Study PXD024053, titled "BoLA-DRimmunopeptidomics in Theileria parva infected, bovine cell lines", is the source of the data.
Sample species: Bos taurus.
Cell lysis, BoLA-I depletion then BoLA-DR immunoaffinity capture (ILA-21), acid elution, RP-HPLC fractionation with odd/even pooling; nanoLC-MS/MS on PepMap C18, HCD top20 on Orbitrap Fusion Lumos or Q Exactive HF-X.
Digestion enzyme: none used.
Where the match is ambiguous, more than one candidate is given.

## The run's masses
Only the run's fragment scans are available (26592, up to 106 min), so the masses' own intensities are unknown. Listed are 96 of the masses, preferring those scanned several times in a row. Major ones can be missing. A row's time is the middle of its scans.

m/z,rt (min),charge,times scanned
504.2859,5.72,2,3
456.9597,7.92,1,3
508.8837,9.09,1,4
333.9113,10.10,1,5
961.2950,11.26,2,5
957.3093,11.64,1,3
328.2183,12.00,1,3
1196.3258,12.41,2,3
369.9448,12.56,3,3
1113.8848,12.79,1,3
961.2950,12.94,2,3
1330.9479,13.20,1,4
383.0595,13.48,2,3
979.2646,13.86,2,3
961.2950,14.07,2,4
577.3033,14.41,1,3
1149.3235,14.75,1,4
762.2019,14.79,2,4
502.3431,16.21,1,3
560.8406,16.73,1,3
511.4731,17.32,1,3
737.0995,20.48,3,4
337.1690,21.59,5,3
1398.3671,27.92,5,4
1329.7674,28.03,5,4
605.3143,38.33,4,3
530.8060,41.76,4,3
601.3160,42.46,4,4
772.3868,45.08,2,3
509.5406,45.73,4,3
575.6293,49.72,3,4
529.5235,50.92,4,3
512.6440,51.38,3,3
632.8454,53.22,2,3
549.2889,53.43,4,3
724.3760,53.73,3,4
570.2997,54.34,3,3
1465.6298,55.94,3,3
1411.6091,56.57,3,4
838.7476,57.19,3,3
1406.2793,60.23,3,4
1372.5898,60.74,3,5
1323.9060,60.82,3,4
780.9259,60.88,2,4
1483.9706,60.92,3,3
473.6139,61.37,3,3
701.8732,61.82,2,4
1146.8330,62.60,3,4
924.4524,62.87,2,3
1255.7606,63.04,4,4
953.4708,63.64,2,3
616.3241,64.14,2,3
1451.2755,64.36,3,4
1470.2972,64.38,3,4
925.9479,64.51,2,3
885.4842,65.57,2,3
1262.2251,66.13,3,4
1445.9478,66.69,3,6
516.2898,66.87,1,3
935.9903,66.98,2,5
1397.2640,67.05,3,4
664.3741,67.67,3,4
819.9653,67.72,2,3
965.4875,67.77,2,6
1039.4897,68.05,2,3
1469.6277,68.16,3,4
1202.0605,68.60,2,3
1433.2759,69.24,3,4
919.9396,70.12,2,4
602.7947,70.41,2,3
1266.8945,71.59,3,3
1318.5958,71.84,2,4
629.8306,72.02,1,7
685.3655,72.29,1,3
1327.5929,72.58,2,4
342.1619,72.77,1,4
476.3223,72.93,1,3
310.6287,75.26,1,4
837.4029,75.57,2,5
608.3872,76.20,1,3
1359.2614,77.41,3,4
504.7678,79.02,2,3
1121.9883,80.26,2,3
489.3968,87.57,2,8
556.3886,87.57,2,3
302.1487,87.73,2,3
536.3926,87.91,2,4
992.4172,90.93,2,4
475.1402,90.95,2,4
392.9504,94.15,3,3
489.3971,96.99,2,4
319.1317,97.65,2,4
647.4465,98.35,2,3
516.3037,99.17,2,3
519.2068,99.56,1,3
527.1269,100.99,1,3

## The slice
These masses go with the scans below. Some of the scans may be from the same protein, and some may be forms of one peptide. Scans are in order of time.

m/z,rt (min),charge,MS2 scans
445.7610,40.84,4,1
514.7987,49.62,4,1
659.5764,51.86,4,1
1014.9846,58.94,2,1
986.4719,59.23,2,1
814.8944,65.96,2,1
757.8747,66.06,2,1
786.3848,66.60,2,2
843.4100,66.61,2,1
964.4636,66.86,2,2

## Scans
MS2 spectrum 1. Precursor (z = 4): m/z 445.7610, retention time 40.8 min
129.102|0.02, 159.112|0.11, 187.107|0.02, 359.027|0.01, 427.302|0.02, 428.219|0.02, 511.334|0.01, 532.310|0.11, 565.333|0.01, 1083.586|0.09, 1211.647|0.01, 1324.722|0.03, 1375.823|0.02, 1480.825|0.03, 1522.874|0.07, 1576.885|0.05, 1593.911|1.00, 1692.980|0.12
Ranking:
- SVLRIQPLRVQRDEA (confidence 0.90)
Marked peaks: 1083.586 is y9, 1211.647 is y10, 1324.722 is y11, 1480.825 is y12, 1593.911 is y13, 1692.980 is y14, 187.107 is b2, 428.219 is y7-H2O(2+), 1576.885 is y13-NH3, 159.112 is a2, 511.334 is internal LRIQ

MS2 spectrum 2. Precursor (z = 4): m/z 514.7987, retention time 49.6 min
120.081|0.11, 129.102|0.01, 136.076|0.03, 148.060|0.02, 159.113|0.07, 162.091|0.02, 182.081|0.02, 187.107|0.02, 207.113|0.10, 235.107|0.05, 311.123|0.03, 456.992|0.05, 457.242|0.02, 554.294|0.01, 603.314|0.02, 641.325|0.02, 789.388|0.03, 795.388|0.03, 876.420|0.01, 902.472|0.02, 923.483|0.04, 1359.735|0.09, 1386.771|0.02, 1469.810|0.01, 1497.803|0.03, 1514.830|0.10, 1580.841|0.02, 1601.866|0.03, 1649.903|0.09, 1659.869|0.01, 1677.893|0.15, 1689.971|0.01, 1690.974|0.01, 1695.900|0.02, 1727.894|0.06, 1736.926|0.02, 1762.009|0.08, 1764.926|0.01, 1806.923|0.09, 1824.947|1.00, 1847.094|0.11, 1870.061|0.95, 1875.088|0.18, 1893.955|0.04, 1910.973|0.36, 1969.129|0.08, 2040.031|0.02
Compared with scan 1, the neutral mass is about 276.15 Da heavier. Shared peaks include scan 1's b2. Shifted by that mass: that scan's y9 to 1359.735 (y11 here), y13 to 1870.061 (y15 here), y14 to 1969.129 (y16 here).
Ranking:
- SVLRIQPLRVQRDEAIY (confidence 0.90)
Marked peaks: 182.081 is y1, 1359.735 is y11, 1870.061 is y15, 1969.129 is y16, 187.107 is b2, 1690.974 is b14, 1762.009 is b15, 1875.088 is b16, 876.420 is y7-H2O, 159.113 is a2, 1847.094 is a16, 136.076 is immonium Y
Probable second peptide in the scan: FSPSDRVYALKDKLQYE (4+), giving 148.060 is y1, 235.107 is b2, 311.123 is y2, 789.388 is b7, 795.388 is y6, 923.483 is y7, 1727.894 is y14, 1824.947 is y15

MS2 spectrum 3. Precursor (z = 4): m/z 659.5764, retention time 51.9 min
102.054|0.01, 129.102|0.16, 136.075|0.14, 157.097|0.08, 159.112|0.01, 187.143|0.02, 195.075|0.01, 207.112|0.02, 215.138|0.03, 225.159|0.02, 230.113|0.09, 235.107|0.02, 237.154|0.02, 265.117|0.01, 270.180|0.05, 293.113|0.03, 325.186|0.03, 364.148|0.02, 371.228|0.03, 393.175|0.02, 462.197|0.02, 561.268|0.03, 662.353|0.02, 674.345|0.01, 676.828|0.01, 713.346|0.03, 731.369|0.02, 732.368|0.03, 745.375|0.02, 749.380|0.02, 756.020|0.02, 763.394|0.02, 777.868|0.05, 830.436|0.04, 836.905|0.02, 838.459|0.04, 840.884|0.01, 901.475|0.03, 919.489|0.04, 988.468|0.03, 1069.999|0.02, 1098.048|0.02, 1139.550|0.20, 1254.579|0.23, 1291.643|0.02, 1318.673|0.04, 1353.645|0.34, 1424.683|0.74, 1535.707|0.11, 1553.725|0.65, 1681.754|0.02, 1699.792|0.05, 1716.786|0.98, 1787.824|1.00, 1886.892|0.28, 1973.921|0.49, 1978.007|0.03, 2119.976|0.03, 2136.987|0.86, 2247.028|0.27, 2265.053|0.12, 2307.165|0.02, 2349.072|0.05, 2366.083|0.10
Ranking:
- GVITQYSVAYEAVDGEDRGRHVVD (confidence 0.99)
Marked peaks: 838.459 is y7, 1139.550 is y10, 1254.579 is y11, 1353.645 is y12, 1424.683 is y13, 1716.786 is y15, 1787.824 is y16, 1886.892 is y17, 1973.921 is y18, 2136.987 is y19, 2265.053 is y20, 2366.083 is y21, 157.097 is b2, 270.180 is b3, 371.228 is b4, 662.353 is b6, 749.380 is b7, 919.489 is b9, 561.268 is y10-H2O(2+), 1535.707 is y14-H2O, 2119.976 is y19-NH3, 2247.028 is y20-H2O, 2349.072 is y21-NH3, 731.369 is b7-H2O, 830.436 is b8-H2O, 901.475 is b9-H2O, 129.102 is a2, 187.143 is internal IT-CO, 207.112 is internal AY-CO, 215.138 is internal IT, 230.113 is internal TQ, 235.107 is internal AY, 265.117 is internal YE-CO, 293.113 is internal YE, 364.148 is internal AYE, 393.175 is internal TQY, 102.054 is immonium E, 136.075 is immonium Y

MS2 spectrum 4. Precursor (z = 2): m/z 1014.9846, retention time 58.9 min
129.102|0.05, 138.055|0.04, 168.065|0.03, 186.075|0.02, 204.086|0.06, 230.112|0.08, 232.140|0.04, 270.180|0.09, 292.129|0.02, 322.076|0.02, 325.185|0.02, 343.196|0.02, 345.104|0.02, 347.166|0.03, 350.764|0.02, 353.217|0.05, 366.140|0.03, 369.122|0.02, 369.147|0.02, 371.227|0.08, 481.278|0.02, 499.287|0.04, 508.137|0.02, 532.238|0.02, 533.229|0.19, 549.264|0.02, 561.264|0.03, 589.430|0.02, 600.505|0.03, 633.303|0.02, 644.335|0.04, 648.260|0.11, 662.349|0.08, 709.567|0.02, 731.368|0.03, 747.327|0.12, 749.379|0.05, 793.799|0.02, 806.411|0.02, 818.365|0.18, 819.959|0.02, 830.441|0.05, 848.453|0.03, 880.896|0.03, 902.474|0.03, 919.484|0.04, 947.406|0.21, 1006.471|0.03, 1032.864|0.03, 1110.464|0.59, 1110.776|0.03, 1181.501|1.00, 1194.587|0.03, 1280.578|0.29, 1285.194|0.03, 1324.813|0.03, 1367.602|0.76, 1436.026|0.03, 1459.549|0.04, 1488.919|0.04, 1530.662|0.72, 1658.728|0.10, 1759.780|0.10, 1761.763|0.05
Against scan 3, the neutral mass is about 606.32 Da lighter. Shared peaks include that scan's b3, b4, b6, b7 and b9. Moved by the same mass: scan 3's y7 to 232.140 (y2 here), y10 to 533.229 (y5 here), y11 to 648.260 (y6 here), y12 to 747.327 (y7 here), y13 to 818.365 (y8 here).
Ranking:
- GVITQYSVAYEAVDGEDRG (confidence 0.99)
Marked peaks: 232.140 is y2, 347.166 is y3, 533.229 is y5, 648.260 is y6, 747.327 is y7, 818.365 is y8, 947.406 is y9, 1110.464 is y10, 1181.501 is y11, 1280.578 is y12, 1367.602 is y13, 1530.662 is y14, 1658.728 is y15, 1759.780 is y16, 270.180 is b3, 371.227 is b4, 499.287 is b5, 662.349 is b6, 749.379 is b7, 848.453 is b8, 919.484 is b9, 353.217 is b4-H2O, 481.278 is b5-H2O, 644.335 is b6-H2O, 731.368 is b7-H2O, 830.441 is b8-H2O, 129.102 is a2, 1006.471 is p-NH3(2+), 230.112 is internal TQ, 292.129 is internal QY, 325.185 is internal ITQ-H2O, 343.196 is internal ITQ

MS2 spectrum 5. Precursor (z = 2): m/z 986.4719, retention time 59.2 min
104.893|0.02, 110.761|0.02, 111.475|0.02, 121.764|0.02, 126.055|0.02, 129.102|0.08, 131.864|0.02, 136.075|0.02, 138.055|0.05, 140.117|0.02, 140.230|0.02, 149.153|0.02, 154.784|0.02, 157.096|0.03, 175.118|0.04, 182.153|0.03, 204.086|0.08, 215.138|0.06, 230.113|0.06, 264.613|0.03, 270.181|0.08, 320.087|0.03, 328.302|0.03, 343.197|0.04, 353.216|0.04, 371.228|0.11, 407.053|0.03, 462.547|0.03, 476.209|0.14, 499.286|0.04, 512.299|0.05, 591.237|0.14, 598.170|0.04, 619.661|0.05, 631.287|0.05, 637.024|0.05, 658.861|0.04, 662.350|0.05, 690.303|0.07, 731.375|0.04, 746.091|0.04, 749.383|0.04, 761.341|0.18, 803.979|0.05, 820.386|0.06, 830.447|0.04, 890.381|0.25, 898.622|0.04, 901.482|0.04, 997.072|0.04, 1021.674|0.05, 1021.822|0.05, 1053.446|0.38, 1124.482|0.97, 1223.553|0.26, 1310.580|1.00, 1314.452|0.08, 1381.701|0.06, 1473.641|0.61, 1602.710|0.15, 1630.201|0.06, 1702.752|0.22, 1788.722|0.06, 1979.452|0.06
Relative to scan 4, this peptide measures about 57.03 Da lighter. Shared peaks include scan 4's b3, b4, b5, b6 and b7. Shifted by that mass: that scan's y2 to 175.118 (y1 here), y5 to 476.209 (y4 here), y6 to 591.237 (y5 here), y7 to 690.303 (y6 here), y8 to 761.341 (y7 here).
Ranking:
- GVITQYSVAYEAVDGEDR (confidence 0.99)
Marked peaks: 175.118 is y1, 476.209 is y4, 591.237 is y5, 690.303 is y6, 761.341 is y7, 890.381 is y8, 1053.446 is y9, 1124.482 is y10, 1223.553 is y11, 1310.580 is y12, 1473.641 is y13, 1702.752 is y15, 157.096 is b2, 270.181 is b3, 371.228 is b4, 499.286 is b5, 662.350 is b6, 749.383 is b7, 1381.701 is b13, 353.216 is b4-H2O, 731.375 is b7-H2O, 830.447 is b8-H2O, 901.482 is b9-H2O, 129.102 is a2, 215.138 is internal IT, 230.113 is internal TQ, 343.197 is internal ITQ, 136.075 is immonium Y

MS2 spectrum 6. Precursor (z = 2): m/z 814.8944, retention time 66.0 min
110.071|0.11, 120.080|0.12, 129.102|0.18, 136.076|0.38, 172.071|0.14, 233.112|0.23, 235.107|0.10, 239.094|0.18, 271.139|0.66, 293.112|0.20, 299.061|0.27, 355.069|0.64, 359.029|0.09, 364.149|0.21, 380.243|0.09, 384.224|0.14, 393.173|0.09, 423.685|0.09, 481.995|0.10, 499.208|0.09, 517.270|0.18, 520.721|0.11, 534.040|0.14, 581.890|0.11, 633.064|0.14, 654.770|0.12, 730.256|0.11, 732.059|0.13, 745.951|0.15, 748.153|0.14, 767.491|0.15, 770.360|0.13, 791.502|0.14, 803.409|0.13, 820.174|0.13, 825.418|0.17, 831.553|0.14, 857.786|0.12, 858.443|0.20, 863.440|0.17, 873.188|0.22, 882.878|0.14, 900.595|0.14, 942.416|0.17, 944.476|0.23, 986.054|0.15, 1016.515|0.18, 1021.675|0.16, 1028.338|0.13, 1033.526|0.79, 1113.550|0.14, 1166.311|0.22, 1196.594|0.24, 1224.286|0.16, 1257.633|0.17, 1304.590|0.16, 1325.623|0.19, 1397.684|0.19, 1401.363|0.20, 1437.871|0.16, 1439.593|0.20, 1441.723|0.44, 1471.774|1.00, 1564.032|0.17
Ranking:
- NGVITQYSVAYEAVD (confidence 0.99)
Marked peaks: 233.112 is y2, 172.071 is b2, 271.139 is b3, 384.224 is b4, 1033.526 is b10, 1196.594 is b11, 1325.623 is b12, 944.476 is b9-H2O, 1016.515 is b10-NH3, 364.149 is internal AYE, 393.173 is internal TQY, 136.076 is immonium Y

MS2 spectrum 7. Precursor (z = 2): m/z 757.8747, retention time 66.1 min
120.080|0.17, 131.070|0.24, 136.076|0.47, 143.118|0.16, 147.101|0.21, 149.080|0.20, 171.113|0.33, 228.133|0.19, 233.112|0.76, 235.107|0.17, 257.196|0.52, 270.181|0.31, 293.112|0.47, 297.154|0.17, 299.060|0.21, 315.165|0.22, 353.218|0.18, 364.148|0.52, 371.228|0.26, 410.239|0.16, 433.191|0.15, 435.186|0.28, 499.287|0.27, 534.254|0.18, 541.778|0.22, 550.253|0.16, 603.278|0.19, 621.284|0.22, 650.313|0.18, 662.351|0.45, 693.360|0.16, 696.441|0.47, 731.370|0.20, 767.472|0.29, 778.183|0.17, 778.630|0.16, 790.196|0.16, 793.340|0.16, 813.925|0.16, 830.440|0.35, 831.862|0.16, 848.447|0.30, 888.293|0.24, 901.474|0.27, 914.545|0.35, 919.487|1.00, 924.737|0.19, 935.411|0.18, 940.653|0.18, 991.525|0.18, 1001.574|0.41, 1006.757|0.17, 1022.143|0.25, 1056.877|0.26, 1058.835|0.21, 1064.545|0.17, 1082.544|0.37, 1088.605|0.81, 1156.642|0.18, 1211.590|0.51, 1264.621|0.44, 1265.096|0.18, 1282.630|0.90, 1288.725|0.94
Against scan 6, this peptide measures about 114.04 Da lighter. Recurring here: that scan's y2. Moved by the same mass: scan 6's b4 to 270.181 (b3 here), b10 to 919.487 (b9 here), b11 to 1082.544 (b10 here), b12 to 1211.590 (b11 here).
Ranking:
- GVITQYSVAYEAVD (confidence 0.99)
Marked peaks: 233.112 is y2, 433.191 is y4, 270.181 is b3, 371.228 is b4, 499.287 is b5, 662.351 is b6, 848.447 is b8, 919.487 is b9, 1082.544 is b10, 1211.590 is b11, 1282.630 is b12, 353.218 is b4-H2O, 731.370 is b7-H2O, 830.440 is b8-H2O, 901.474 is b9-H2O, 1064.545 is b10-H2O, 1264.621 is b12-H2O, 364.148 is internal AYE, 435.186 is internal AYEA, 136.076 is immonium Y

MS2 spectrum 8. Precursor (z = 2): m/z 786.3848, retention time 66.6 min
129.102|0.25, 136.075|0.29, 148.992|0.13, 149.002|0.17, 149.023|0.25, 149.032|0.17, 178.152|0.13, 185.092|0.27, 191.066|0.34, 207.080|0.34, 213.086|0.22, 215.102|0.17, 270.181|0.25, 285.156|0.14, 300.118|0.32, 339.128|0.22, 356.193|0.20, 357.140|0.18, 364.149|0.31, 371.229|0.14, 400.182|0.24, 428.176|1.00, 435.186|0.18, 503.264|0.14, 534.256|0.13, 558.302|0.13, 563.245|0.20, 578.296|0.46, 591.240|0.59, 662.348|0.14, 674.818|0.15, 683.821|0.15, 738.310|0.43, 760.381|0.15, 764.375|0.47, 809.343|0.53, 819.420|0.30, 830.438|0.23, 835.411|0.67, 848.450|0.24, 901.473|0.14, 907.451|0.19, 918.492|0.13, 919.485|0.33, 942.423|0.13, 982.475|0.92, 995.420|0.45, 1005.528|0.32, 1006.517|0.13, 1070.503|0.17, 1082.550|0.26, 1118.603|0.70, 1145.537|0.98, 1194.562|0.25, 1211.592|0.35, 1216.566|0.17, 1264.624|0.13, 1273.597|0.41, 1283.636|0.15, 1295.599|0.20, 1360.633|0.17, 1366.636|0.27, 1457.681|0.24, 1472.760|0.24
Compared with scan 7, this peptide measures about 57.02 Da heavier. Shared peaks include that scan's b3, b4, b6, b8, b9, b10 and b11.
Ranking:
- GVITQYSVAYEAVDG (confidence 0.99)
Marked peaks: 191.066 is y2, 270.181 is b3, 371.229 is b4, 662.348 is b6, 848.450 is b8, 919.485 is b9, 1082.550 is b10, 1211.592 is b11, 830.438 is b8-H2O, 901.473 is b9-H2O, 1194.562 is b11-NH3, 1264.624 is b12-H2O, 129.102 is a2, 136.075 is immonium Y
Probable second peptide in the scan: DPSGAYFAWKATAMG (2+), giving 207.080 is y2, 213.086 is b2, 300.118 is b3, 357.140 is b4, 428.176 is b5, 578.296 is y6, 591.240 is b6, 738.310 is b7, 764.375 is y7, 809.343 is b8, 835.411 is y8, 982.475 is y9, 995.420 is b9, 1145.537 is y10, 1273.597 is y12, 1295.599 is b12, 1360.633 is y13, 1366.636 is b13, 1457.681 is y14

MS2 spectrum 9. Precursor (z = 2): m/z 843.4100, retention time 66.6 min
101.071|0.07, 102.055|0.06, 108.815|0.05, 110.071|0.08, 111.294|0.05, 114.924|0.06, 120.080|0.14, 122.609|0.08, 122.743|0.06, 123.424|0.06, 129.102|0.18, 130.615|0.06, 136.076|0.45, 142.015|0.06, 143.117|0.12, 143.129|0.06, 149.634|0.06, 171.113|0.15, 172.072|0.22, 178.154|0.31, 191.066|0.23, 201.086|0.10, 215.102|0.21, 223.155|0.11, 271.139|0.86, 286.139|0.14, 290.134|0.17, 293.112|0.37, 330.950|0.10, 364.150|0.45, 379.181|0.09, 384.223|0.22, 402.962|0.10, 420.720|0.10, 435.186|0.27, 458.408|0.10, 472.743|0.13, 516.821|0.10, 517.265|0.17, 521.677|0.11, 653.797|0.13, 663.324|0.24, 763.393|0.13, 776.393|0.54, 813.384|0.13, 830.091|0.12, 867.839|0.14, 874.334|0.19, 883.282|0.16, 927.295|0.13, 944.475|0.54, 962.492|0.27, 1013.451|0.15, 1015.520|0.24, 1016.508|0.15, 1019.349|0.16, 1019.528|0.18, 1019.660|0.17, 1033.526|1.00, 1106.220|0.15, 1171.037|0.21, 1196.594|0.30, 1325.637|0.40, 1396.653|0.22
Relative to scan 6, this peptide measures about 57.03 Da heavier. Recurring here: that scan's b2, b3, b4, b10, b11 and b12.
Ranking:
- NGVITQYSVAYEAVDG (confidence 0.99)
Marked peaks: 191.066 is y2, 290.134 is y3, 172.072 is b2, 271.139 is b3, 384.223 is b4, 776.393 is b7, 962.492 is b9, 1033.526 is b10, 1196.594 is b11, 1325.637 is b12, 944.475 is b9-H2O, 1015.520 is b10-H2O, 1016.508 is b10-NH3, 143.117 is internal VA-CO, 171.113 is internal VA, 201.086 is internal EA, 215.102 is internal VD, 286.139 is internal AVD, 293.112 is internal YE, 364.150 is internal AYE, 435.186 is internal AYEA, 101.071 is immonium Q, 102.055 is immonium E, 136.076 is immonium Y

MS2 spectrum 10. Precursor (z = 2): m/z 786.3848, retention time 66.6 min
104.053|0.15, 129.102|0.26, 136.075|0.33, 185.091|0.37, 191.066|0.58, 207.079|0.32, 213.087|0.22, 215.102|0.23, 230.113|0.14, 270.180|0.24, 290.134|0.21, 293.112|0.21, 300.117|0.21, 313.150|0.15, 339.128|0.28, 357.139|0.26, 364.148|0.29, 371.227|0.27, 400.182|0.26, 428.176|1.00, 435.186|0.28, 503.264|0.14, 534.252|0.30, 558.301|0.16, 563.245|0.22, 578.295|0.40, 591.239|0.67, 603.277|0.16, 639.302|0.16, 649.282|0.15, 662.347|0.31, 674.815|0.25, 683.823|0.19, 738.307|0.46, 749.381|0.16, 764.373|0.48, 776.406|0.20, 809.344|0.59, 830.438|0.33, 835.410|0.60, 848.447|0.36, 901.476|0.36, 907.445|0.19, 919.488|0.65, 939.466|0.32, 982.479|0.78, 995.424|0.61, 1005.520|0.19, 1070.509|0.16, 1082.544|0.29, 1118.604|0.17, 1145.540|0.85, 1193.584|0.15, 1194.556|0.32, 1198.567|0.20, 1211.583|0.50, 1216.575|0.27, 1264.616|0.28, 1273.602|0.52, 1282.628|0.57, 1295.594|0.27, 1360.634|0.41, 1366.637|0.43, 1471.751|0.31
The same precursor as scan 8 and at about the same time. Shared peaks include that scan's b3, b4, b6, b8, b9, b10, b11 and y2.
Ranking:
- GVITQYSVAYEAVDG (confidence 0.99)
Marked peaks: 191.066 is y2, 290.134 is y3, 270.180 is b3, 371.227 is b4, 662.347 is b6, 749.381 is b7, 848.447 is b8, 919.488 is b9, 1082.544 is b10, 1211.583 is b11, 1282.628 is b12, 830.438 is b8-H2O, 901.476 is b9-H2O, 1193.584 is b11-H2O, 1194.556 is b11-NH3, 1264.616 is b12-H2O, 129.102 is a2, 364.148 is internal AYE, 435.186 is internal AYEA, 136.075 is immonium Y
Probable second peptide in the scan: DPSGAYFAWKATAMG (2+), giving 207.079 is y2, 213.087 is b2, 300.117 is b3, 357.139 is b4, 428.176 is b5, 578.295 is y6, 591.239 is b6, 738.307 is b7, 764.373 is y7, 809.344 is b8, 835.410 is y8, 982.479 is y9, 995.424 is b9, 1145.540 is y10, 1216.575 is y11, 1273.602 is y12, 1295.594 is b12, 1360.634 is y13, 1366.637 is b13

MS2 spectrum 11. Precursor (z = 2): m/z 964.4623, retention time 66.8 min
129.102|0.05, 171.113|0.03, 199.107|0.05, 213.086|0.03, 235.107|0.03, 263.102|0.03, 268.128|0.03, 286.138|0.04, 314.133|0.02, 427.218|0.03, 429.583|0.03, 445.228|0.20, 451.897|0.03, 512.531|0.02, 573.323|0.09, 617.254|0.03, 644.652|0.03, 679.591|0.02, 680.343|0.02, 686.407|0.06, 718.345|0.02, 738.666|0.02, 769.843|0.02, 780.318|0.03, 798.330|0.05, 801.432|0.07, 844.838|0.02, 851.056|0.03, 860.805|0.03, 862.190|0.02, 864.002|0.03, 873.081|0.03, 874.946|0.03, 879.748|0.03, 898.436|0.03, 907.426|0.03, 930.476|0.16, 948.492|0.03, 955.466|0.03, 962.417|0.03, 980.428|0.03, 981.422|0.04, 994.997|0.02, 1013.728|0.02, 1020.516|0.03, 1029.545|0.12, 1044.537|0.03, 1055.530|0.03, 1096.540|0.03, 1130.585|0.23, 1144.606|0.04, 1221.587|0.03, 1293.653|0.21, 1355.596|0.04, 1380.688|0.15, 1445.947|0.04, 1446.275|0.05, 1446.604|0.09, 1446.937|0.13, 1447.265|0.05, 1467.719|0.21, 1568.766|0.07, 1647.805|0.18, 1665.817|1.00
Ranking:
- FDPTSSYTVEDLKPDTL (confidence 0.99)
Marked peaks: 445.228 is y4, 573.323 is y5, 686.407 is y6, 801.432 is y7, 930.476 is y8, 1029.545 is y9, 1130.585 is y10, 1293.653 is y11, 1380.688 is y12, 1467.719 is y13, 1568.766 is y14, 1665.817 is y15, 263.102 is b2, 798.330 is b7, 1355.596 is b12, 427.218 is y4-H2O, 1647.805 is y15-H2O, 617.254 is b6-H2O, 780.318 is b7-H2O, 980.428 is b9-H2O, 235.107 is a2, 171.113 is internal PT-CO, 199.107 is internal PT, 213.086 is internal DP, 268.128 is internal PTS-H2O, 286.138 is internal PTS, 314.133 is internal DPT

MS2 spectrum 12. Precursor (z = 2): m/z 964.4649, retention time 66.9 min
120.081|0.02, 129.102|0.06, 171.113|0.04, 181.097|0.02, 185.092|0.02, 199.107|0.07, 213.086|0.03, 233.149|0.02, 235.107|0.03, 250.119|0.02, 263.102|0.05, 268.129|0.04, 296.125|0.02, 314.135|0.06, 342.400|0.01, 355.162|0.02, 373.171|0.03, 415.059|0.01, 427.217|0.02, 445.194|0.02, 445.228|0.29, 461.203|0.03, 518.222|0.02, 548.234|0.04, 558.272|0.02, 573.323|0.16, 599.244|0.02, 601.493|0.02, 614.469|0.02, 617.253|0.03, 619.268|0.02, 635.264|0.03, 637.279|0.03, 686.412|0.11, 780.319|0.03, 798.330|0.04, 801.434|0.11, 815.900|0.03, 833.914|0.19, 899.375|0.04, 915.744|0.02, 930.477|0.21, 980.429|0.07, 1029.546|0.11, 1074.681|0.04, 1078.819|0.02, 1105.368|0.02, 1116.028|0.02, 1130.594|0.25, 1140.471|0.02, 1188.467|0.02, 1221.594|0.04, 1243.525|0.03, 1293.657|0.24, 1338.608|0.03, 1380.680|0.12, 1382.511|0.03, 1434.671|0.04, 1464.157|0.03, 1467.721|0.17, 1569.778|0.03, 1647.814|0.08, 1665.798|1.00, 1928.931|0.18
Same precursor as scan 11 and at about the same time. Shared peaks include that scan's y6, y7, y8, y9, y10, y11, y12 and y13.
Ranking:
- FDPTSSYTVEDLKPDTL (confidence 0.99)
Marked peaks: 233.149 is y2, 445.228 is y4, 573.323 is y5, 686.412 is y6, 801.434 is y7, 930.477 is y8, 1029.546 is y9, 1130.594 is y10, 1293.657 is y11, 1380.680 is y12, 1467.721 is y13, 263.102 is b2, 461.203 is b4, 548.234 is b5, 635.264 is b6, 798.330 is b7, 899.375 is b8, 427.217 is y4-H2O, 1647.814 is y15-H2O, 617.253 is b6-H2O, 780.319 is b7-H2O, 980.429 is b9-H2O, 235.107 is a2, 171.113 is internal PT-CO, 181.097 is internal PT-H2O, 185.092 is internal DP-CO, 199.107 is internal PT, 213.086 is internal DP, 296.125 is internal DPT-H2O, 314.135 is internal DPT, 373.171 is internal PTSS, 445.194 is internal TVED, 637.279 is internal PTSSYT, 120.081 is immonium F

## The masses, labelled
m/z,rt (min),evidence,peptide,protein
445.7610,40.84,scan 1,SVLRIQPLRVQRDEA,PTPRF
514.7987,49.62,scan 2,SVLRIQPLRVQRDEAIY,PTPRF
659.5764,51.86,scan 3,GVITQYSVAYEAVDGEDRGRHVVD,PTPRF
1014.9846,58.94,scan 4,GVITQYSVAYEAVDGEDRG,PTPRF
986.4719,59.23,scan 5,GVITQYSVAYEAVDGEDR,PTPRF
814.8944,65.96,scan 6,NGVITQYSVAYEAVD,PTPRF
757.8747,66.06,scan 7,GVITQYSVAYEAVD,PTPRF
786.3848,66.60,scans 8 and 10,GVITQYSVAYEAVDG,PTPRF
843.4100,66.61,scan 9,NGVITQYSVAYEAVDG,PTPRF
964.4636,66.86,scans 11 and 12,FDPTSSYTVEDLKPDTL,PTPRF

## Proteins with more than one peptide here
- Scans 1, 2, 3, 4, 5, 6, 7, 8, 9, 10, 11 and 12: 10 peptides of Receptor-type tyrosine-protein phosphatase F (PTPRF, A7MBJ4). These scans cover residues 89-105, 561-577 and 636-660 of its 1898 residues.